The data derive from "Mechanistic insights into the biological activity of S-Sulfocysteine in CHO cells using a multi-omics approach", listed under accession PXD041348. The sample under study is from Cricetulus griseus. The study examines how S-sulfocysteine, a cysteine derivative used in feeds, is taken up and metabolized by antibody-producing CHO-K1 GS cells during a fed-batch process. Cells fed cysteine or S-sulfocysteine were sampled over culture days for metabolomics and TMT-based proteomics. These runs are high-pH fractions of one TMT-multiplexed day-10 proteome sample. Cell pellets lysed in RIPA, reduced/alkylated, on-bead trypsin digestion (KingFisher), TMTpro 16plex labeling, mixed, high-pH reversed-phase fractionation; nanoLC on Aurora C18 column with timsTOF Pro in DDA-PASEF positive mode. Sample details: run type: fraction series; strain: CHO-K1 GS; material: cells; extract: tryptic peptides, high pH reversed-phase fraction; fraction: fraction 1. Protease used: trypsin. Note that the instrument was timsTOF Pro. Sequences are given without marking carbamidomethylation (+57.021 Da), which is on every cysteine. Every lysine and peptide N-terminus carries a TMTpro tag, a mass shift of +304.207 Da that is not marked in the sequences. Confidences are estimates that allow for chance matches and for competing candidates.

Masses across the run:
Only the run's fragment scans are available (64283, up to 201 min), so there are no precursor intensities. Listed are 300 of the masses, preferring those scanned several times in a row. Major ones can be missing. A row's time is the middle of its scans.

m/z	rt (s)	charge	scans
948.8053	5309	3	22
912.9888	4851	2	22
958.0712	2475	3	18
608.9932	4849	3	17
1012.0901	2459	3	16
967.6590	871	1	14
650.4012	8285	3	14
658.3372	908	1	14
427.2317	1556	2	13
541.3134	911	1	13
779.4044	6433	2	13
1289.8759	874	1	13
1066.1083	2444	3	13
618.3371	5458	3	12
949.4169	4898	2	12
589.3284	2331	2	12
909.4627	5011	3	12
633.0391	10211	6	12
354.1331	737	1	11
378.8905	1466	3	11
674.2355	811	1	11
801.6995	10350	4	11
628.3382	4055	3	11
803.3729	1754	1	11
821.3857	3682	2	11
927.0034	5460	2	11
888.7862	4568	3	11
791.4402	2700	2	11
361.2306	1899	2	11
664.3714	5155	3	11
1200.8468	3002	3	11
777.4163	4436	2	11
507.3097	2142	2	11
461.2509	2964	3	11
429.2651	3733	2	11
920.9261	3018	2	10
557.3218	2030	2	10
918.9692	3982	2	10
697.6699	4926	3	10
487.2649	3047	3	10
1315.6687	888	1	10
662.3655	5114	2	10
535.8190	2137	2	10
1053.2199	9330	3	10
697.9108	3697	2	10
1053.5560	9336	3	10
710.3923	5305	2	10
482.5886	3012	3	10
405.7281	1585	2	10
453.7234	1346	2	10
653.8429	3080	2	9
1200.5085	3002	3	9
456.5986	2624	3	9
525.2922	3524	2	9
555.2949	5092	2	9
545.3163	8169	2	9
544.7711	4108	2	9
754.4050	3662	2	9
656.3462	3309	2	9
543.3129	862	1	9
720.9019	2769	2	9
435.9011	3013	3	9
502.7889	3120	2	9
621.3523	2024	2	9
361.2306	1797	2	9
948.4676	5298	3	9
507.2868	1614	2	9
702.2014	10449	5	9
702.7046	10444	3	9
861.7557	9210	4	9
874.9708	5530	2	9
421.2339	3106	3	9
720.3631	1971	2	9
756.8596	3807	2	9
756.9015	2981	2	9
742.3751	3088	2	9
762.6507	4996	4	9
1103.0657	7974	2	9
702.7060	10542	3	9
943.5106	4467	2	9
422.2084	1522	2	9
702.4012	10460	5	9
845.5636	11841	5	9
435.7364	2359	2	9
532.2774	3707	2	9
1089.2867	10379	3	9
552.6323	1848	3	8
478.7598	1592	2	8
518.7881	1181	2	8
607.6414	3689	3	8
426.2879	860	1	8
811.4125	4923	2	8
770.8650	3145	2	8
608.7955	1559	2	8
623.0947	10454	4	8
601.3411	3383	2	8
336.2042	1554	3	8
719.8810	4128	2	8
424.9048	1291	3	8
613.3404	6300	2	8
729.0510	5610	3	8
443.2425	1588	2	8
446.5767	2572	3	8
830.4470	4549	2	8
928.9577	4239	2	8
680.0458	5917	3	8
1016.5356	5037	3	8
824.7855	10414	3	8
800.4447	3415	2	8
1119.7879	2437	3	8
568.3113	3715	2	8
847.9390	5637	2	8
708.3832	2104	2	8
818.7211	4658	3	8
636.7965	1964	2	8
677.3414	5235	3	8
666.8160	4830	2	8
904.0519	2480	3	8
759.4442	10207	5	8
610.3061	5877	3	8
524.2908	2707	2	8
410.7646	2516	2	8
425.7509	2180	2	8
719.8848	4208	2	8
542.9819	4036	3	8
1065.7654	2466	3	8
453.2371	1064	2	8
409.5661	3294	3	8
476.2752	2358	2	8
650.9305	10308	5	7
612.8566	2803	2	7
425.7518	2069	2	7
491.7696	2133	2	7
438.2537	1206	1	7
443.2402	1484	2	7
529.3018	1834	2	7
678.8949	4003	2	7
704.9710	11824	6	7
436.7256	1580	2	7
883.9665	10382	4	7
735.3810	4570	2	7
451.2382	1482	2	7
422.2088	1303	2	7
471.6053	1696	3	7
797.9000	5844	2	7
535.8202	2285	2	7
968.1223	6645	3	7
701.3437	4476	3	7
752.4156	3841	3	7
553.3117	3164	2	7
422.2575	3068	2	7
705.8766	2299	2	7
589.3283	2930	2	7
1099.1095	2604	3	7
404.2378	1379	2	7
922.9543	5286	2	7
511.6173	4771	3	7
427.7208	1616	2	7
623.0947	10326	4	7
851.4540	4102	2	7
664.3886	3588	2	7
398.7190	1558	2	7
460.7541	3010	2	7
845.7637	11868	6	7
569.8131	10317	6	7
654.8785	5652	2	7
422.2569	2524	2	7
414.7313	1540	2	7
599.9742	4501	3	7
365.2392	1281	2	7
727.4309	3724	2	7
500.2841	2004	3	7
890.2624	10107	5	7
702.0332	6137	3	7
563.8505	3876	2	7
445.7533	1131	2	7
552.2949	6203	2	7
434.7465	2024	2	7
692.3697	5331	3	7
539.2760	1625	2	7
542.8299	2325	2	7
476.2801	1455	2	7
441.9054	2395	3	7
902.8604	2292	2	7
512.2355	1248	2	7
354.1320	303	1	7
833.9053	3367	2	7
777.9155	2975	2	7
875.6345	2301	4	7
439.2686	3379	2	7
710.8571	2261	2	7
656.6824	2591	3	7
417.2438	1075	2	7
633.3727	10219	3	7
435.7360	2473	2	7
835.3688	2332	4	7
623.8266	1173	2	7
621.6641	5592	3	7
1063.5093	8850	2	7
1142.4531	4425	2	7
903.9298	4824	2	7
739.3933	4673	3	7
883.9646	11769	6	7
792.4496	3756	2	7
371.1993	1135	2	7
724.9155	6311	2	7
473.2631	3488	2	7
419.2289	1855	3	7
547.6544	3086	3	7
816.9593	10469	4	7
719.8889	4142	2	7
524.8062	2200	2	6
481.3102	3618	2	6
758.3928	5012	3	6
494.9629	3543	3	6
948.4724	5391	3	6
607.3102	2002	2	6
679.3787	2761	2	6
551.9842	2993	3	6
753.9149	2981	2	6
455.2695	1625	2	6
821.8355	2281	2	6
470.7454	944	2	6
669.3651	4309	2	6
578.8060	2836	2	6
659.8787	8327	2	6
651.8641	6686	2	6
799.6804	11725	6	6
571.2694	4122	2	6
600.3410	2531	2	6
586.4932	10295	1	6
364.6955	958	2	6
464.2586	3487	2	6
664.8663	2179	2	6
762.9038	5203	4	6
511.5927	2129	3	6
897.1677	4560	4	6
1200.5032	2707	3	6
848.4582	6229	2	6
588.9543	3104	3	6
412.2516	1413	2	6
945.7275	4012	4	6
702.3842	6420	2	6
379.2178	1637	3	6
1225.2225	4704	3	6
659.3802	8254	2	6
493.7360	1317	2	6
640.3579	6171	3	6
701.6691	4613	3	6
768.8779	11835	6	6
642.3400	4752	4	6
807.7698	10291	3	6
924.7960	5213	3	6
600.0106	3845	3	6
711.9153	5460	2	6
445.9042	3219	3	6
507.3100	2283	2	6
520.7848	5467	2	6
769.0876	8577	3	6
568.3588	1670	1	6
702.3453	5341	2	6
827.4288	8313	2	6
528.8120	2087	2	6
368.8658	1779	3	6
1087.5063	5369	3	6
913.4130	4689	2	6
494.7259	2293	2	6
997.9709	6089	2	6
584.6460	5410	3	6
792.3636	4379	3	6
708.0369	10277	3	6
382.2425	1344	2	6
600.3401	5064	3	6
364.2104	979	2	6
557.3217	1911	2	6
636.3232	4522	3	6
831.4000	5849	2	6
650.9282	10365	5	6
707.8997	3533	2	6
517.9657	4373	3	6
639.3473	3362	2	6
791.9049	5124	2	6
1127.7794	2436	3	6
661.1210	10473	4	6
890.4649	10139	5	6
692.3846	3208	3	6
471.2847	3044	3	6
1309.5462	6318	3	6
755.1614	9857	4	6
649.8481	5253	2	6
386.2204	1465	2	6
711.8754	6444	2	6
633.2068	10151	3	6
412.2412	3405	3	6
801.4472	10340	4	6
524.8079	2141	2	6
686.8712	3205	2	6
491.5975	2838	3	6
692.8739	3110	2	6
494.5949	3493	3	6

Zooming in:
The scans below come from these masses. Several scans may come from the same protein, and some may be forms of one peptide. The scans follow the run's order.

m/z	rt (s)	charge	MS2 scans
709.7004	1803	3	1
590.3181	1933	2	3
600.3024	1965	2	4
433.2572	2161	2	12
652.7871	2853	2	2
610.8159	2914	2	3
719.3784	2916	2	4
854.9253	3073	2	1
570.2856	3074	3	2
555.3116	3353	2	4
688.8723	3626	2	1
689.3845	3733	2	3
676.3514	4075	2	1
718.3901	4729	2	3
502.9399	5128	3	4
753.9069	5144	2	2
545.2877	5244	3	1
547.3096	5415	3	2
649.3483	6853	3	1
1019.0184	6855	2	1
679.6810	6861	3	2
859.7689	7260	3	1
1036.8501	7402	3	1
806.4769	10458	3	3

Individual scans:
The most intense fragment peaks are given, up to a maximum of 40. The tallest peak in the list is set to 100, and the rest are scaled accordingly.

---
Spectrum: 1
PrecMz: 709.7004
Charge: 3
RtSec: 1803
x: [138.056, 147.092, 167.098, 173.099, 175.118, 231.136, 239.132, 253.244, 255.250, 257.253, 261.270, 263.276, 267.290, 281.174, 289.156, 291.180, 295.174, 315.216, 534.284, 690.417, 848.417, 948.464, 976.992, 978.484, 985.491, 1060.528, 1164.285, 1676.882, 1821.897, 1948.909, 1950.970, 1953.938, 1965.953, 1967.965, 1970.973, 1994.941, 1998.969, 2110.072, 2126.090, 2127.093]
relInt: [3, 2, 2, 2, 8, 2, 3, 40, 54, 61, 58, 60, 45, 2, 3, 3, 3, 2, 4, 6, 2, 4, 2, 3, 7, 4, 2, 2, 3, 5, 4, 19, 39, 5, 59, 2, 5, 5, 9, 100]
Explained peaks: 175.118: y1 +R, 534.284: y6^2, 1060.528: b6, 976.992: b11^2, 2127.093: p
Rank 1: QQQQQDSEEKDR
Confidence: low, 60%
Could also be: none close
Protein: Rab GTPase-binding effector protein 2 (I79_019519, G3I7M6), if the peptide is right

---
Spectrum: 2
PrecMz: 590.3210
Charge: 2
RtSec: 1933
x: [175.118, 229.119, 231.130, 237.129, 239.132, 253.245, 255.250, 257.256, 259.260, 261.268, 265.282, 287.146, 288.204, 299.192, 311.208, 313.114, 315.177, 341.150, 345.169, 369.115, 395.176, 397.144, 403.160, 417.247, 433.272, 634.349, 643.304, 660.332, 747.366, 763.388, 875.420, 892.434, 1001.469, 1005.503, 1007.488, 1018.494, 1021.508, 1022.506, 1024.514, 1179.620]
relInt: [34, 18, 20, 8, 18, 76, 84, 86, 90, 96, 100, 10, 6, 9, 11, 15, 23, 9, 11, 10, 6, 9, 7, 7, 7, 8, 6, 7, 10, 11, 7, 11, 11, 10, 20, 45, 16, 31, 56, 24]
Explained peaks: 175.118: y1 +R, 288.204: y2 +L, 417.247: y3 +E, 660.332: y5 +NE, 747.366: y6 +S, 433.272: b1 +Q, 634.349: b3 +SN, 763.388: b4 +E, 892.434: b5 +E, 1005.503: b6 +L, 643.304: y5-NH3, 875.420: b5-NH3
Rank 1: QSNEELR
Confidence: fairly high, 90%
Could also be: none close
Protein: Septin (A0A8C2L7V6)

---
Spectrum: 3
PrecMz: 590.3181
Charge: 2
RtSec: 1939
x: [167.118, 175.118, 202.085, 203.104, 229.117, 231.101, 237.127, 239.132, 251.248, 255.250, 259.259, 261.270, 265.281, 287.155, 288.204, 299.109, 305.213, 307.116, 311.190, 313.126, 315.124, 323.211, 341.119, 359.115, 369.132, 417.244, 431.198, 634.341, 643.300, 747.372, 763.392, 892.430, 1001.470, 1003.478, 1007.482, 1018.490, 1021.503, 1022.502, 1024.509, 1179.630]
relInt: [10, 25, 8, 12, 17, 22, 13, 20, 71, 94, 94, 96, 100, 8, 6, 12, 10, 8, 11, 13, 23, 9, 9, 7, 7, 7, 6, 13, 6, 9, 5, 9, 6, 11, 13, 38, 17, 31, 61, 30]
Same precursor as scan 2 and at about the same time. Recurring here: that scan's b3, b4, b5, y1, y2, y3 and y6.
Explained peaks: 175.118: y1 +R, 288.204: y2 +L, 417.244: y3 +E, 747.372: y6 +SNE, 634.341: b3 +QSN, 763.392: b4 +E, 892.430: b5 +E, 643.300: y5-NH3, 1179.630: p, 305.213: tag ion
Rank 1: QSNEELR
Confidence: fairly high, 90%
Could also be: none close
Protein: Septin (A0A8C2L7V6)

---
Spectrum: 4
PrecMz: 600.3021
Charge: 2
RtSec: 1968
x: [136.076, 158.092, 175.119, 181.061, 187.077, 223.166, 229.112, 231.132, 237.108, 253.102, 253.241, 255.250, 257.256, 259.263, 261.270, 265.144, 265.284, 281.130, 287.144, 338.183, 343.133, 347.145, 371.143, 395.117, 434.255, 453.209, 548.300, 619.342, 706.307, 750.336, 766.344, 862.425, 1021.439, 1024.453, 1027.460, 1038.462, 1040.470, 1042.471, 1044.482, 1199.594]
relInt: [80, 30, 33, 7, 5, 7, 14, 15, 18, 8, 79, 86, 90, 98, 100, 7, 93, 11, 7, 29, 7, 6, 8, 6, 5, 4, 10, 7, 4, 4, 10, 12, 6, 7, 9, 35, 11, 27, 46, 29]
Explained peaks: 175.119: y1 +R, 338.183: y2 +Y, 453.209: y3 +D, 766.344: y6 +NAQ, 434.255: b1 +E, 548.300: b2 +N, 619.342: b3 +A, 862.425: b5 +QD, 158.092: y1-NH3, 1199.594: p, 136.076: imm Y
Rank 1: ENAQDYR
Confidence: high, 99%
Could also be: none close
Protein: procollagen-proline 3-dioxygenase (P3h1, A0A9J7FC26)

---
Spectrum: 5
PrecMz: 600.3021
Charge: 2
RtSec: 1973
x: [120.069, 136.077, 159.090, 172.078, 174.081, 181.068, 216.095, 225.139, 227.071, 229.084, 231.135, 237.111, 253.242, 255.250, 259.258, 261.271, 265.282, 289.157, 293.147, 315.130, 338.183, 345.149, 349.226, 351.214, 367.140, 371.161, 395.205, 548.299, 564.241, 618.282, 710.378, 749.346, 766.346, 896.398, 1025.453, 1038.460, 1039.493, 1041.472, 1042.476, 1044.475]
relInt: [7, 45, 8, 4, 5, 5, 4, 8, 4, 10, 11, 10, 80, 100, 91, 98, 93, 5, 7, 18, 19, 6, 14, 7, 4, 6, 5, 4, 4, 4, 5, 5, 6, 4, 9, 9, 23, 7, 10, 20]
Same precursor as scan 4 and at about the same time. Shared peaks include that scan's b2, y2 and y6.
Explained peaks: 338.183: y2 +YR, 766.346: y6, 548.299: b2 +EN, 564.241: y4-NH3, 136.077: imm Y
Rank 1: ENAQDYR
Confidence: fairly high, 90%
Could also be: none close
Protein: procollagen-proline 3-dioxygenase (P3h1, A0A9J7FC26)

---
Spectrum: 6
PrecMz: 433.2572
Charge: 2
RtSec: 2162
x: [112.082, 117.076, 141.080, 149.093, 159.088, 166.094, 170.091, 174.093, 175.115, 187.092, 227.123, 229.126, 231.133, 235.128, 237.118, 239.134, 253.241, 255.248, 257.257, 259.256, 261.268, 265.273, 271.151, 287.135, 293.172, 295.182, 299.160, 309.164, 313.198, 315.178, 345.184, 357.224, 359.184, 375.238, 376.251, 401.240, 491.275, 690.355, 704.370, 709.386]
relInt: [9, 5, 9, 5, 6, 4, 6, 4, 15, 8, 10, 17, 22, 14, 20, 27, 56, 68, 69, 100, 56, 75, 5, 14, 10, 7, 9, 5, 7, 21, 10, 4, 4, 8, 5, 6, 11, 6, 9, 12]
Explained peaks: no assignments
Rank 1: none found

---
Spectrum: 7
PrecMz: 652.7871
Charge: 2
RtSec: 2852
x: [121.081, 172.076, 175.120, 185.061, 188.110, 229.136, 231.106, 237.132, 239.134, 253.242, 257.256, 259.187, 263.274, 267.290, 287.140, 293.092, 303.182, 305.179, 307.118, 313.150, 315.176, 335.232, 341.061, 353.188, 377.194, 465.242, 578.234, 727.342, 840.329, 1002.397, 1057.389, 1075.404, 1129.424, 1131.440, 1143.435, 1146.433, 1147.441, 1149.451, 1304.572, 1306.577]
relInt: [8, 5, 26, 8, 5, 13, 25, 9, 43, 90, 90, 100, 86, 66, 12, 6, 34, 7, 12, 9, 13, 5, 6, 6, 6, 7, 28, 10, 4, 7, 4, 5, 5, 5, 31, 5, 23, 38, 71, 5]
Explained peaks: 175.120: y1 +R, 303.182: y2 +Q, 578.234: y4 +CD, 840.329: y6 +FD, 465.242: b1 +C, 727.342: b3 +FD, 1002.397: b5 +CD, 1304.572: p
Rank 1: CFDCDQR
Confidence: fairly high, 90%
Could also be: none close
Protein: Arf-GAP domain and FG repeat-containing protein 1 (Agfg1, A0A8C2MY95)

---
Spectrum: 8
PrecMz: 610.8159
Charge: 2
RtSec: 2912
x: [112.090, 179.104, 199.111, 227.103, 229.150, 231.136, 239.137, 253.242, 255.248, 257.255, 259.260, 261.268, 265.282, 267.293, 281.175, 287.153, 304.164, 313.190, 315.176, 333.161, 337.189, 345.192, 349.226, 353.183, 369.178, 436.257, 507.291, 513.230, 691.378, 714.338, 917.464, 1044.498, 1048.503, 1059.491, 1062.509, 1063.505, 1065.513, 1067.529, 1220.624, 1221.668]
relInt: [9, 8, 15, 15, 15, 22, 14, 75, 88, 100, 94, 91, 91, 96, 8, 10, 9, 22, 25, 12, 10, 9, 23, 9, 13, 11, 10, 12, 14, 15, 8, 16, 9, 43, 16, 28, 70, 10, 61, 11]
Explained peaks: 304.164: y2 +ER, 714.338: y6, 436.257: b1 +M, 507.291: b2 +A, 691.378: b4 +PS, 917.464: b6 +PE, 513.230: y4-NH3, 1220.624: p
Rank 1: MAPSPEER
Confidence: fairly high, 90%
Could also be: none close
Protein: Acyl-coenzyme A thioesterase 9 (H671_xg20731, A0A061HZ82)

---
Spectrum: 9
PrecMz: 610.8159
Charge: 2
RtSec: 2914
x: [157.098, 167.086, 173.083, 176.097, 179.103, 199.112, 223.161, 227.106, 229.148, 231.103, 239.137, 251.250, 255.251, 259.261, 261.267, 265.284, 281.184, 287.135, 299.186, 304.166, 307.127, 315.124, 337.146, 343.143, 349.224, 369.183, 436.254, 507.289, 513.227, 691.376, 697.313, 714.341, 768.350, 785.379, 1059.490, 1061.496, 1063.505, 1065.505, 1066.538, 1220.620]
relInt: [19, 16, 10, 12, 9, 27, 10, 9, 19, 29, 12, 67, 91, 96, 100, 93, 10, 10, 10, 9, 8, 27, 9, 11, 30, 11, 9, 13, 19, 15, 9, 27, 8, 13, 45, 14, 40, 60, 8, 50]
Same precursor as scan 8 and at about the same time. The peaks in common include scan 8's b1, b2, b4 and y6.
Explained peaks: 714.341: y6, 785.379: y7 +A, 436.254: b1 +M, 507.289: b2 +A, 691.376: b4 +PS, 287.135: y2-NH3, 513.227: y4-NH3, 697.313: y6-NH3, 768.350: y7-NH3, 1220.620: p
Rank 1: MAPSPEER
Confidence: fairly high, 90%
Could also be: none close
Protein: Acyl-coenzyme A thioesterase 9 (H671_xg20731, A0A061HZ82)

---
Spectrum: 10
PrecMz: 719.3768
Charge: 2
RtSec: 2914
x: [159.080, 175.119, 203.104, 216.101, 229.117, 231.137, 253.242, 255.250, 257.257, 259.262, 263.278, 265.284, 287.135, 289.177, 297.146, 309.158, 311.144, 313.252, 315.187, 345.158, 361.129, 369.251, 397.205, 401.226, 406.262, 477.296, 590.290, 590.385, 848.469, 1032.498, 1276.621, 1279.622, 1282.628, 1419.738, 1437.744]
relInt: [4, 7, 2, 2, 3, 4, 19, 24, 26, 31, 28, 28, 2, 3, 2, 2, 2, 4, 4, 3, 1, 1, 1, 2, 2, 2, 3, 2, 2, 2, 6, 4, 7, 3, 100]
Explained peaks: 175.119: y1 +R, 590.290: y5, 1032.498: y9, 406.262: b1 +T, 477.296: b2 +A, 590.385: b3 +I, 848.469: b5 +EE, 287.135: y2-NH3, 1437.744: p
Rank 1: TAIEESQAER
Confidence: fairly high, 90%
Could also be: none close
Protein: procollagen-proline 3-dioxygenase (P3h1, A0A9J7FC26)

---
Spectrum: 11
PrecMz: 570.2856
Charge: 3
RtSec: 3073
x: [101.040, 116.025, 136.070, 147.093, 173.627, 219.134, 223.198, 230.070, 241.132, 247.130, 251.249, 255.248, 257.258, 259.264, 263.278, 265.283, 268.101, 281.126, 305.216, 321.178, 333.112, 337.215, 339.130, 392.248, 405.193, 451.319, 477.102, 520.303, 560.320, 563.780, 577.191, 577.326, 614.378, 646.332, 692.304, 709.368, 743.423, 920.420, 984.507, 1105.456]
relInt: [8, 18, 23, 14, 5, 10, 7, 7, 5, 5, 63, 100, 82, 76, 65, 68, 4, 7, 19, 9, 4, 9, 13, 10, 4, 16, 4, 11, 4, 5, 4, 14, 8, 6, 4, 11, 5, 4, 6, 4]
Explained peaks: 451.319: y1 +K, 614.378: y2 +Y, 743.423: y3 +E, 392.248: b1 +S, 520.303: b2 +Q, 577.326: b3 +G, 305.216: tag ion
Rank 1: SQGCNDEYK
Confidence: fairly high, 90%
Could also be: none close
Protein: N-alpha-acetyltransferase 25, NatB auxiliary subunit (Naa25, G3H283)

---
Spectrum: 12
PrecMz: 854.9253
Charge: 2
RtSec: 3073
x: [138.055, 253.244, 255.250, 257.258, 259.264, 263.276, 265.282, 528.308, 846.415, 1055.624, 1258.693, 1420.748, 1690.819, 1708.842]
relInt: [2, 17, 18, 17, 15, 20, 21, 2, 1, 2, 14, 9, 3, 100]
Explained peaks: 846.415: p-NH3^2, 1708.842: p
Rank 1: SQGCNDEYK
Confidence: low, 60%
Could also be: none close
Protein: N-alpha-acetyltransferase 25, NatB auxiliary subunit (Naa25, G3H283), if the peptide is right

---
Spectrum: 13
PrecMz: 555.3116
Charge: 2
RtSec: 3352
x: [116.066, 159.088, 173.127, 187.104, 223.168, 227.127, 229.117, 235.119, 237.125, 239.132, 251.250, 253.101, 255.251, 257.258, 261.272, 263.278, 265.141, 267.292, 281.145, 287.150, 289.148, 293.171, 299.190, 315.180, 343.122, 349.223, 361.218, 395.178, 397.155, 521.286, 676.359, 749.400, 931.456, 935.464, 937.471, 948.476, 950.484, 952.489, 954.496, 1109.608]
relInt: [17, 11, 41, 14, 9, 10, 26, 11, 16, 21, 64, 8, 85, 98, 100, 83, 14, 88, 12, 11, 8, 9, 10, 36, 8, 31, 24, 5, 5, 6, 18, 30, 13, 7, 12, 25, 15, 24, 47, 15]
Explained peaks: 361.218: y3 +VSR, 676.359: y6 +SLD, 521.286: b2 +ES, 749.400: b4 +LD, 1109.608: p
Rank 1: ESLDVSR
Confidence: fairly high, 90%
Could also be: none close
Protein: procollagen-proline 3-dioxygenase (P3h1, A0A9J7FC26)

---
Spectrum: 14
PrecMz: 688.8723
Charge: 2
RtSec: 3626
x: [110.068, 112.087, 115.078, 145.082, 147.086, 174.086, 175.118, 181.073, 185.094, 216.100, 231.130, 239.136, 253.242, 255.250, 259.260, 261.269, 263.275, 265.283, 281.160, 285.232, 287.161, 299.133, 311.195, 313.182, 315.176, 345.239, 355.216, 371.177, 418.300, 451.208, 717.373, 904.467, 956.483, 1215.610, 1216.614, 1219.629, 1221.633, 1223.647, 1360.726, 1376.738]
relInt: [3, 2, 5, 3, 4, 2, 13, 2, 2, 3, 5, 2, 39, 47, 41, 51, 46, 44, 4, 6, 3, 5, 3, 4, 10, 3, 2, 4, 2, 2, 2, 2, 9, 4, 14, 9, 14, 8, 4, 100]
Explained peaks: 175.118: y1 +R, 418.300: b1 +L, 904.467: b5, 1376.738: p, 112.087: imm R-NH3
Rank 1: LNEENQGLR
Confidence: fairly high, 90%
Could also be: none close
Protein: Rab GTPase-binding effector protein 2 (I79_019519, G3I7M6)

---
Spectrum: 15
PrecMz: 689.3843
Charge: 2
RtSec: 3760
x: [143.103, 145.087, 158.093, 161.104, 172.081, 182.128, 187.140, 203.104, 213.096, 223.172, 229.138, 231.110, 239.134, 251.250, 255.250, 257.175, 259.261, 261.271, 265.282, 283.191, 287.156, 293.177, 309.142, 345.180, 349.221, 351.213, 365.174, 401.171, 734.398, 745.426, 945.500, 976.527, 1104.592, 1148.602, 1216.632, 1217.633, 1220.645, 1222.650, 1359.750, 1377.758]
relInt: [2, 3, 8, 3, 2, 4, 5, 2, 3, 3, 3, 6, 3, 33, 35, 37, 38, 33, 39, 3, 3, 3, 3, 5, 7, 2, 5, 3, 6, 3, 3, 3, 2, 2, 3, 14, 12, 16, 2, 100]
Explained peaks: 745.426: y6, 945.500: y8 +AE, 734.398: b4, 976.527: b6 +LE, 1104.592: b7 +Q, 158.093: y1-NH3, 1377.758: p
Rank 1: QAETLEQVR
Confidence: fairly high, 90%
Could also be: none close
Protein: Rab GTPase-binding effector protein 2 (I79_019519, G3I7M6)

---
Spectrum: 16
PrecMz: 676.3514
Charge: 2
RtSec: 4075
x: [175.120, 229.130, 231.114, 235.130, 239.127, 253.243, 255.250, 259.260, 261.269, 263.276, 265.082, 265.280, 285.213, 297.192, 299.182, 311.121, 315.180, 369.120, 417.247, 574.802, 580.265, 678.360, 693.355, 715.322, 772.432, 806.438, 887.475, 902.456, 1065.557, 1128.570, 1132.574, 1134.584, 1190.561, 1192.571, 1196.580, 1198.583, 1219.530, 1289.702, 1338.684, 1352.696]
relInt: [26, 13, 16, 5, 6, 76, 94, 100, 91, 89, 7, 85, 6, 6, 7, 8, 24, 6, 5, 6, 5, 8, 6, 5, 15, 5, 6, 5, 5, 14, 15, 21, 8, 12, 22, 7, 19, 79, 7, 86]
Explained peaks: 175.120: y1 +R, 772.432: y7, 887.475: y8 +D, 580.265: b2 +CD, 693.355: b3 +L, 806.438: b4 +I
Rank 1: CDLIQEGGR
Confidence: fairly high, 90%
Could also be: none close
Protein: [histone-H3]-N(6),N(6)-dimethyl-L-lysine(4) FAD-dependent demethylase (Kdm1b, G3GUG6)

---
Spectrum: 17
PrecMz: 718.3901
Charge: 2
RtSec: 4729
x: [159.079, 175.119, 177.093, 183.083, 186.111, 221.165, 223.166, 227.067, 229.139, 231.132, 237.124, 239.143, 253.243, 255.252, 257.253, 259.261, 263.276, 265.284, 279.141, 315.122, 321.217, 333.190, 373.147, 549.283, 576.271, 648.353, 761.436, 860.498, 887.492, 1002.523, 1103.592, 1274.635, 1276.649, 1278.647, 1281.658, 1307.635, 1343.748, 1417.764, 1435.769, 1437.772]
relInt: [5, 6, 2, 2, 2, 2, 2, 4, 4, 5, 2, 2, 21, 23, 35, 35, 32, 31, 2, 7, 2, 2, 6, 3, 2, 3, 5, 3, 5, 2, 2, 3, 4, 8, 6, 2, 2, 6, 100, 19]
Explained peaks: 175.119: y1 +R, 333.190: y3 +SA, 576.271: y6 +GAD, 887.492: y9 +VLV, 1002.523: y10 +D, 549.283: b2 +ED, 648.353: b3 +V, 761.436: b4 +L, 860.498: b5 +V, 1103.592: b8 +GAD, 1435.769: p
Rank 1: EDVLVGADSAR
Confidence: fairly high, 90%
Could also be: none close
Protein: Transmembrane channel-like protein (H671_7g18822, A0A061I085)

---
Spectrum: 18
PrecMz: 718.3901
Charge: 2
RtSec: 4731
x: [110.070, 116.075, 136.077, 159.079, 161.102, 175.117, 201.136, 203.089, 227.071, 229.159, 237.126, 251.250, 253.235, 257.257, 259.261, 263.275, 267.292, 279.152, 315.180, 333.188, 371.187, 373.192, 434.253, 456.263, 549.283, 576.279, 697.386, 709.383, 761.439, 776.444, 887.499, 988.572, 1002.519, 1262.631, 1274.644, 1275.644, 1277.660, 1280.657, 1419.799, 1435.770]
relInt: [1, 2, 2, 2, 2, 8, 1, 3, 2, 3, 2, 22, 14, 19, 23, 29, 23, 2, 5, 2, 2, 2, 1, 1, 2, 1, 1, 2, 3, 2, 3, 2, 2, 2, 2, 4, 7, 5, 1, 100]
The same precursor as scan 17 and at about the same time. Shared peaks include scan 17's b2, b4, y1, y3, y6, y9 and y10.
Explained peaks: 175.117: y1 +R, 333.188: y3 +SA, 576.279: y6 +GAD, 887.499: y9 +VLV, 1002.519: y10 +D, 434.253: b1 +E, 549.283: b2 +D, 761.439: b4 +VL, 988.572: b7 +VGA, 315.180: y3-H2O, 709.383: p-H2O^2, 1435.770: p
Rank 1: EDVLVGADSAR
Confidence: fairly high, 90%
Could also be: none close
Protein: Transmembrane channel-like protein (H671_7g18822, A0A061I085)

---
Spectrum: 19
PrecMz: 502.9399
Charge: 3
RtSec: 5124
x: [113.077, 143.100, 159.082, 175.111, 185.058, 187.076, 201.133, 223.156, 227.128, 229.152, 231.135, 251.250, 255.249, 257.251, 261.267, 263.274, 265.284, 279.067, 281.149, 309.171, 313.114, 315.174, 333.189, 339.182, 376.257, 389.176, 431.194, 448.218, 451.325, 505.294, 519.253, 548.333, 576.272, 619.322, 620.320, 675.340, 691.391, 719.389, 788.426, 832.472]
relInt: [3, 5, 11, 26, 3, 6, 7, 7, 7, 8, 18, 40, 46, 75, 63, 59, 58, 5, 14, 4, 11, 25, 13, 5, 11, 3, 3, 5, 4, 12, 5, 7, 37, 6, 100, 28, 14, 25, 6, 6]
Against scan 17, this peptide measures about 71.03 Da heavier. The peaks in common include that scan's y3 and y6. Moved by the same mass: scan 17's b2 to 620.320 (b3 here), b3 to 719.389 (b4 here), b4 to 832.472 (b5 here).
Explained peaks: 333.189: y3 +SAR, 448.218: y4 +D, 519.253: y5 +A, 576.272: y6 +G, 675.340: y7 +V, 788.426: y8 +L, 376.257: b1 +A, 505.294: b2 +E, 620.320: b3 +D, 719.389: b4 +V, 832.472: b5 +L, 315.174: y3-H2O, 431.194: y4-NH3, 691.391: a4
Rank 1: AEDVLVGADSAR
Confidence: high, 99%
Could also be: none close
Protein: Transmembrane channel-like protein (H671_7g18822, A0A061I085)

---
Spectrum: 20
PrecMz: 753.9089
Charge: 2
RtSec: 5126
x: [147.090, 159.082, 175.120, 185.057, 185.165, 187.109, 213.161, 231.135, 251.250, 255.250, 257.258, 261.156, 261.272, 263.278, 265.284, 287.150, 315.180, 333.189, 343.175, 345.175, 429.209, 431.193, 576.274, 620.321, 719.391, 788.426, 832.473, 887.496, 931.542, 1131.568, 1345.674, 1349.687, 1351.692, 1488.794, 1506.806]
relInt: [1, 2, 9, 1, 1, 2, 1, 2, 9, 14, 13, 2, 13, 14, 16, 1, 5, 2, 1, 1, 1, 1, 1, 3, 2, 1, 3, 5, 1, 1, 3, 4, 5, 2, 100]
Same neutral mass as scan 19, in a different charge state and at about the same time. The peaks in common include scan 19's b3, b4, b5, y3, y6 and y8.
Explained peaks: 175.120: y1 +R, 333.189: y3 +SA, 576.274: y6 +GAD, 788.426: y8 +LV, 887.496: y9 +V, 1131.568: y11 +ED, 620.321: b3 +AED, 719.391: b4 +V, 832.473: b5 +L, 931.542: b6 +V, 315.180: y3-H2O, 431.193: y4-NH3, 1506.806: p
Rank 1: AEDVLVGADSAR
Confidence: fairly high, 90%
Could also be: none close
Protein: Transmembrane channel-like protein (H671_7g18822, A0A061I085)

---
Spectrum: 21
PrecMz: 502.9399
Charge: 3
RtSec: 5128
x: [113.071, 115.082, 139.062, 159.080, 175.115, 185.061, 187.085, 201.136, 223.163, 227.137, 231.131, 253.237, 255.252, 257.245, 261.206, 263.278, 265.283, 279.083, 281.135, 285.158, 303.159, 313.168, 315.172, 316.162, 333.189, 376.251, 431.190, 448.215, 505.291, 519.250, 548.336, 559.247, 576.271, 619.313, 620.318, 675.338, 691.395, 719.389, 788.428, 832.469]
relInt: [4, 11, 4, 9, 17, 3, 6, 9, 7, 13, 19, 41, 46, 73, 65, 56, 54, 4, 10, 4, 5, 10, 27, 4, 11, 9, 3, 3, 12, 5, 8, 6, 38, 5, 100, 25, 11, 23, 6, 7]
The same precursor as scan 19 and at about the same time. The peaks in common include that scan's b4, b5, y3, y4, y5, y6, y7 and y8.
Explained peaks: 333.189: y3 +SAR, 448.215: y4 +D, 519.250: y5 +A, 576.271: y6 +G, 675.338: y7 +V, 788.428: y8 +L, 376.251: b1 +A, 505.291: b2 +E, 620.318: b3 +D, 719.389: b4 +V, 832.469: b5 +L, 315.172: y3-H2O, 316.162: y3-NH3, 431.190: y4-NH3, 559.247: y6-NH3, 691.395: a4
Rank 1: AEDVLVGADSAR
Confidence: high, 99%
Could also be: none close
Protein: Transmembrane channel-like protein (H671_7g18822, A0A061I085)

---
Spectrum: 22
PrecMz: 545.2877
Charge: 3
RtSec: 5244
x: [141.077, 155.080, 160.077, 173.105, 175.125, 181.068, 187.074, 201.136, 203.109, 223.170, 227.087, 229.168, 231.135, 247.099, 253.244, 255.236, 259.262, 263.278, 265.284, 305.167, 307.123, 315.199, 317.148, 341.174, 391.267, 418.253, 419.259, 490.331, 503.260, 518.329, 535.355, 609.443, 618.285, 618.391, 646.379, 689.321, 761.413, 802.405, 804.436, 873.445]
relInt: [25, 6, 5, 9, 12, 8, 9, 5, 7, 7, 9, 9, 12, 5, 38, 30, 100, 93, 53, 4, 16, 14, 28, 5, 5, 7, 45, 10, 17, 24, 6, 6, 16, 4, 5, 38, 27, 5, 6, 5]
Explained peaks: 503.260: y4, 618.285: y5 +D, 689.321: y6 +A, 802.405: y7 +I, 873.445: y8 +A, 419.259: b1 +N, 518.329: b2 +V, 646.379: b3 +Q, 761.413: b4 +D, 391.267: a1, 490.331: a2, 618.391: a3
Rank 1: NVQDAIADAEQR
Confidence: high, 99%
Could also be: none close
Protein: Keratin, type II cytoskeletal 2 epidermal (KRT2, P35908, Homo sapiens) (or a close relative), a common contaminant

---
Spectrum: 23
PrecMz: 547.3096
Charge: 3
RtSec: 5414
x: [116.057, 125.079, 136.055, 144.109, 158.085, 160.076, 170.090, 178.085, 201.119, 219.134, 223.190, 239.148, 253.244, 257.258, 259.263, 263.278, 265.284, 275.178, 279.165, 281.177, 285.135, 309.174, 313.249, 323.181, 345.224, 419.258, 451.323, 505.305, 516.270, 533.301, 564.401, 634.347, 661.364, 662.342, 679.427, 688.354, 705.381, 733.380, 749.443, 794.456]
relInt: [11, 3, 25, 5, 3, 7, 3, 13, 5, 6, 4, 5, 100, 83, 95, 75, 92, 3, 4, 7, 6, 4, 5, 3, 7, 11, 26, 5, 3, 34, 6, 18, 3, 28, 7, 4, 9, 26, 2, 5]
Explained peaks: 451.323: y1 +K, 564.401: y2 +L, 679.427: y3 +D, 794.456: y4 +D, 419.258: b1 +N, 533.301: b2 +N, 662.342: b3 +E, 733.380: b4 +A, 516.270: b2-NH3, 505.305: a2, 634.347: a3, 705.381: a4
Rank 1: NNEALDDLK
Confidence: high, 99%
Could also be: none close
Protein: Endoplasmic reticulum junction formation protein lunapark (Lnpk, A0A9J7JKN5)

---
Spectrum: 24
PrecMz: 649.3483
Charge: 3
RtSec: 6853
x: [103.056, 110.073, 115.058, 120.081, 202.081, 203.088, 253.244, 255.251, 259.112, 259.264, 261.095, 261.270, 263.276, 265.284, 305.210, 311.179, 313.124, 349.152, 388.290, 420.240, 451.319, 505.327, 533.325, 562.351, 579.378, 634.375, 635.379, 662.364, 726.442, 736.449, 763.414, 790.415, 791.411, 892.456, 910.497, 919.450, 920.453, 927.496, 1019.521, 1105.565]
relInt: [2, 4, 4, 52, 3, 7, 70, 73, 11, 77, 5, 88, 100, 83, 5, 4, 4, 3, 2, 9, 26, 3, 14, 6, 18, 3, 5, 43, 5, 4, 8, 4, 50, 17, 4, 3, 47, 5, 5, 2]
Explained peaks: 451.319: y1 +K, 579.378: y2 +Q, 726.442: y3 +F, 420.240: b1 +D, 533.325: b2 +L, 662.364: b3 +E, 791.411: b4 +E, 920.453: b5 +E, 1019.521: b6 +V, 562.351: y2-NH3, 910.497: y5-NH3, 505.327: a2, 634.375: a3, 763.414: a4, 892.456: a5, 349.152: int(SNF), 120.081: imm F
Rank 1: DLEEEVSNFQK
Confidence: high, 99%
Could also be: none close
Protein: Septin (A0A8C2L7V6)

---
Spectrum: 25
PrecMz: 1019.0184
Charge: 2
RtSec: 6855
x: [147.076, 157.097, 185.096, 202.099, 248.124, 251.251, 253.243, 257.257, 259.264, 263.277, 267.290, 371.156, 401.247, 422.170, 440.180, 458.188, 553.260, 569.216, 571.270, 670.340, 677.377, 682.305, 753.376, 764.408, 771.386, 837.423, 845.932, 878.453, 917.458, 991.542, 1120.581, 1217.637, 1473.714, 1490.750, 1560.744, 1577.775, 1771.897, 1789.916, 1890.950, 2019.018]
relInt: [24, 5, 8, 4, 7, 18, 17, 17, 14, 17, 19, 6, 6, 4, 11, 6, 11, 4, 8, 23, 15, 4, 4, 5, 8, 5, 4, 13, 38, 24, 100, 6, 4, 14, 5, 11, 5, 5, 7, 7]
Explained peaks: 147.076: y1 +Q, 248.124: y2 +T, 917.458: y9, 677.377: b4, 764.408: b5 +S, 878.453: b6 +N, 991.542: b7 +L, 1120.581: b8 +E, 1217.637: b9 +P, 1490.750: b12 +SGE, 1577.775: b13 +S, 1789.916: b15 +LV, 1890.950: b16 +T, 1473.714: b12-NH3, 1560.744: b13-NH3, 1771.897: b15-H2O, 371.156: int(EPSG), 458.188: int(PSGES), 571.270: int(PSGESL)
Rank 1: ADSVSNLEPSGESLVTQ
Confidence: high, 99%
Could also be: none close
Protein: Endoplasmic reticulum junction formation protein lunapark (Lnpk, A0A9J7JKN5)

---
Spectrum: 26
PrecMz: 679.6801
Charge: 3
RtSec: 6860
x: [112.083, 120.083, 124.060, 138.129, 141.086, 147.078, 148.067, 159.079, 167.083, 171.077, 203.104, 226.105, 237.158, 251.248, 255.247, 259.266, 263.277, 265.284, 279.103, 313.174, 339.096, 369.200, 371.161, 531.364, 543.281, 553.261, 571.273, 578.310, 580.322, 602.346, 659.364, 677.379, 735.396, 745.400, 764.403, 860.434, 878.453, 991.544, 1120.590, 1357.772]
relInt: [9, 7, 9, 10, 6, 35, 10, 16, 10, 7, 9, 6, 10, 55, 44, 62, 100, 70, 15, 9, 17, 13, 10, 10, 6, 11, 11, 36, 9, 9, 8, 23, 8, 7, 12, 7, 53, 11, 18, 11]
Same neutral mass as scan 25, in a different charge state and at about the same time. Shared peaks include scan 25's b4, b5, b6, b7, b8 and y1.
Explained peaks: 147.078: y1 +Q, 578.310: b3 +ADS, 677.379: b4 +V, 764.403: b5 +S, 878.453: b6 +N, 991.544: b7 +L, 1120.590: b8 +E, 659.364: b4-H2O, 860.434: b6-H2O, 571.273: int(PSGESL)
Rank 1: ADSVSNLEPSGESLVTQ
Confidence: fairly high, 90%
Could also be: none close
Protein: Endoplasmic reticulum junction formation protein lunapark (Lnpk, A0A9J7JKN5)

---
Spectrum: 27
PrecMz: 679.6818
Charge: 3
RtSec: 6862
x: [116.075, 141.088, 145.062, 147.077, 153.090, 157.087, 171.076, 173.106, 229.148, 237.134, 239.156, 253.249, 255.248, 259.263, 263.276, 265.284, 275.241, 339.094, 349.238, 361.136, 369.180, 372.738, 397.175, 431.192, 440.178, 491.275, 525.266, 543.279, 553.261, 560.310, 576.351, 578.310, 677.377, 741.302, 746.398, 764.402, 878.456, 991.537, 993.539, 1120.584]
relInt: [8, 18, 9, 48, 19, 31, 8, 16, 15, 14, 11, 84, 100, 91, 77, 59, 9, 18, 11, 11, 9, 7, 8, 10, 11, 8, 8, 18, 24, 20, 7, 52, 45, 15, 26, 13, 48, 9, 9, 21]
The same neutral mass as scan 25, at another charge and at about the same time. Shared peaks include that scan's b4, b5, b6, b7, b8 and y1.
Explained peaks: 147.077: y1 +Q, 491.275: b2 +AD, 578.310: b3 +S, 677.377: b4 +V, 764.402: b5 +S, 878.456: b6 +N, 991.537: b7 +L, 1120.584: b8 +E, 560.310: b3-H2O, 746.398: b5-H2O, 361.136: int(SGES)
Rank 1: ADSVSNLEPSGESLVTQ
Confidence: high, 99%
Could also be: none close
Protein: Endoplasmic reticulum junction formation protein lunapark (Lnpk, A0A9J7JKN5)

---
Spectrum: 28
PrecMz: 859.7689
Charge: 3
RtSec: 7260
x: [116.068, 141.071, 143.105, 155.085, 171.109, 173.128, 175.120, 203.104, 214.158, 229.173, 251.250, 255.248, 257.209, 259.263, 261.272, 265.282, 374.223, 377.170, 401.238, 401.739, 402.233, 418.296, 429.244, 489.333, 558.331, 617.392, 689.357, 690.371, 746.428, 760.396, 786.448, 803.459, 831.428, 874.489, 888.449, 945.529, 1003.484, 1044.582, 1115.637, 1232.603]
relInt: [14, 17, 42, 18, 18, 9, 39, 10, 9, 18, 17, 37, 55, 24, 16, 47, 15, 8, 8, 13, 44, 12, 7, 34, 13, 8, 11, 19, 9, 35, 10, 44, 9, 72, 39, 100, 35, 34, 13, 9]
Explained peaks: 175.120: y1 +R, 689.357: y6, 760.396: y7 +A, 831.428: y8 +A, 888.449: y9 +G, 1003.484: y10 +D, 418.296: b1 +L, 489.333: b2 +A, 617.392: b3 +Q, 746.428: b4 +E, 803.459: b5 +G, 874.489: b6 +A, 945.529: b7 +A, 1044.582: b8 +V, 1115.637: b9 +A
Rank 1: LAQEGAAVAACDLDGAAAQDTVR
Confidence: high, 99%
Could also be: none close
Protein: Estradiol 17-beta-dehydrogenase 8 (I79_013175, G3HQR9)

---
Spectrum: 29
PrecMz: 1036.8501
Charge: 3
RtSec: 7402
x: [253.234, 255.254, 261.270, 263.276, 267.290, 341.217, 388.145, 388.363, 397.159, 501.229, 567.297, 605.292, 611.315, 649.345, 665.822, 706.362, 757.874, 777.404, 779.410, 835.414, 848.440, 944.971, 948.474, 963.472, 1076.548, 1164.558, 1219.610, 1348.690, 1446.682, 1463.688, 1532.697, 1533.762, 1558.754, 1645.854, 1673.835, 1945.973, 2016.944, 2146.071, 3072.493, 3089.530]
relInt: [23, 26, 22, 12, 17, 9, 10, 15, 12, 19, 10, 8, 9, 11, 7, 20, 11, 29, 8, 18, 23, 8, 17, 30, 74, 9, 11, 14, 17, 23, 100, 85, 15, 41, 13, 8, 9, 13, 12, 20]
Explained peaks: 605.292: y5, 948.474: y8 +LET, 1164.558: y10 +SE, 1645.854: y15, 944.971: y17^2 +QD, 2146.071: y20 +IGS, 649.345: b4, 777.404: b5 +Q, 848.440: b6 +A, 963.472: b7 +D, 1076.548: b8 +I, 1348.690: b11 +GSQ, 1463.688: b12 +D, 1673.835: b14 +LP, 757.874: y14-H2O^2, 1446.682: b12-NH3, 1558.754: b13-H2O, 388.145: int(GSQD)
Rank 1: TGDAQADIGSQDLPTGLSELETNTSQR
Confidence: fairly high, 90%
Could also be: none close
Protein: Protein phosphatase 1F (Ppm1f, G3HFY1)

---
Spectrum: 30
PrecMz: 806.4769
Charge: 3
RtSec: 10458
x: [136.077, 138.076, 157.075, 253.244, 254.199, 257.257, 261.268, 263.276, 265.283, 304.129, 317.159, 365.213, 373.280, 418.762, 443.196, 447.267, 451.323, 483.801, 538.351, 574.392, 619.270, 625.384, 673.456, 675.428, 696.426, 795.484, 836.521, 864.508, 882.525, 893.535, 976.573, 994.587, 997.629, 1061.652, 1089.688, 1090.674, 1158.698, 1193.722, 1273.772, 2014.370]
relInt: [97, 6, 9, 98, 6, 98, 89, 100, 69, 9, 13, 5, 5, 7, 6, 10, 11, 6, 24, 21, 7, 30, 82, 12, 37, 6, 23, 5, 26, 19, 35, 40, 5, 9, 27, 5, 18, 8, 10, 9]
Explained peaks: 451.323: y1 +K, 538.351: y2 +S, 625.384: y3 +S, 696.426: y4 +A, 795.484: y5 +V, 882.525: y6 +S, 574.392: b3 +VVA, 673.456: b4 +V, 836.521: b5 +Y, 893.535: b6 +G, 994.587: b7 +T, 864.508: y6-H2O, 1090.674: y8-H2O, 976.573: b7-H2O, 136.077: imm Y
Rank 1: VVAVYGTLSDLLSVASSK
Confidence: high, 99%
Could also be: none close
Protein: BTB/POZ domain-containing protein KCTD9 (Kctd9, A0A8C2MZW0)

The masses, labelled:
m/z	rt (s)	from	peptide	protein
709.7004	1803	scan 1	QQQQQDSEEKDR (uncertain)	Rab GTPase-binding effector protein 2 (G3I7M6), if the peptide is right
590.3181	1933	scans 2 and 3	QSNEELR	Septin (A0A8C2L7V6)
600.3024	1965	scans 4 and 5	ENAQDYR	P3h1
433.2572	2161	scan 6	unassigned	-
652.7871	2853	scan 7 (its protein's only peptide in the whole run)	CFDCDQR	Agfg1 (rests on one peptide)
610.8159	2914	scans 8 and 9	MAPSPEER	Acyl-coenzyme A thioesterase 9 (A0A061HZ82)
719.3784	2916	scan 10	TAIEESQAER	P3h1
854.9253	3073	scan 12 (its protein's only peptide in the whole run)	SQGCNDEYK (uncertain)	Naa25, if the peptide is right (rests on one peptide)
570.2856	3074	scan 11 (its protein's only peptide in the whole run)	SQGCNDEYK	Naa25 (rests on one peptide)
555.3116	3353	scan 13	ESLDVSR	P3h1
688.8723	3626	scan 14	LNEENQGLR	Rab GTPase-binding effector protein 2 (G3I7M6)
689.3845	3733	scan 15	QAETLEQVR	Rab GTPase-binding effector protein 2 (G3I7M6)
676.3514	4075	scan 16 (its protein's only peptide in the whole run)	CDLIQEGGR	Kdm1b (rests on one peptide)
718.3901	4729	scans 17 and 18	EDVLVGADSAR	Transmembrane channel-like protein (A0A061I085)
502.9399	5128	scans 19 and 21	AEDVLVGADSAR	Transmembrane channel-like protein (A0A061I085)
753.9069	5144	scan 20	AEDVLVGADSAR	Transmembrane channel-like protein (A0A061I085)
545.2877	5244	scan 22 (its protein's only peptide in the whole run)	NVQDAIADAEQR	KRT2 of Homo sapiens (or a close relative), a contaminant (rests on one peptide)
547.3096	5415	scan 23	NNEALDDLK	Lnpk
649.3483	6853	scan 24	DLEEEVSNFQK	Septin (A0A8C2L7V6)
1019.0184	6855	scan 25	ADSVSNLEPSGESLVTQ	Lnpk
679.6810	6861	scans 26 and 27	ADSVSNLEPSGESLVTQ	Lnpk
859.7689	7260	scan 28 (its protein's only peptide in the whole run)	LAQEGAAVAACDLDGAAAQDTVR	Estradiol 17-beta-dehydrogenase 8 (G3HQR9) (rests on one peptide)
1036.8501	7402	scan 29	TGDAQADIGSQDLPTGLSELETNTSQR	Ppm1f
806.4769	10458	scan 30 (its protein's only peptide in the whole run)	VVAVYGTLSDLLSVASSK	Kctd9 (rests on one peptide)

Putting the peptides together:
- Scans 2, 3 and 24: 2 peptides of Septin (A0A8C2L7V6). These scans cover residues 8-14 and 387-397 of its 432 residues.
- Scans 4, 5, 10 and 13: 3 peptides of procollagen-proline 3-dioxygenase (P3h1, A0A9J7FC26). These scans cover residues 363-369, 441-447 and 599-608 of its 765 residues.
- Scans 14 and 15: 2 peptides of Rab GTPase-binding effector protein 2 (I79_019519, G3I7M6). These scans cover residues 368-376 and 532-540 of its 557 residues. Scan 1 may belong here too.
- Scans 17, 18, 19, 20 and 21: 2 peptides of Transmembrane channel-like protein (H671_7g18822, A0A061I085). These scans cover residues 468-479 of its 557 residues.
- Scans 23, 25, 26 and 27: 2 peptides of Endoplasmic reticulum junction formation protein lunapark (Lnpk, A0A9J7JKN5). These scans cover residues 105-113 and 409-425 of its 425 residues.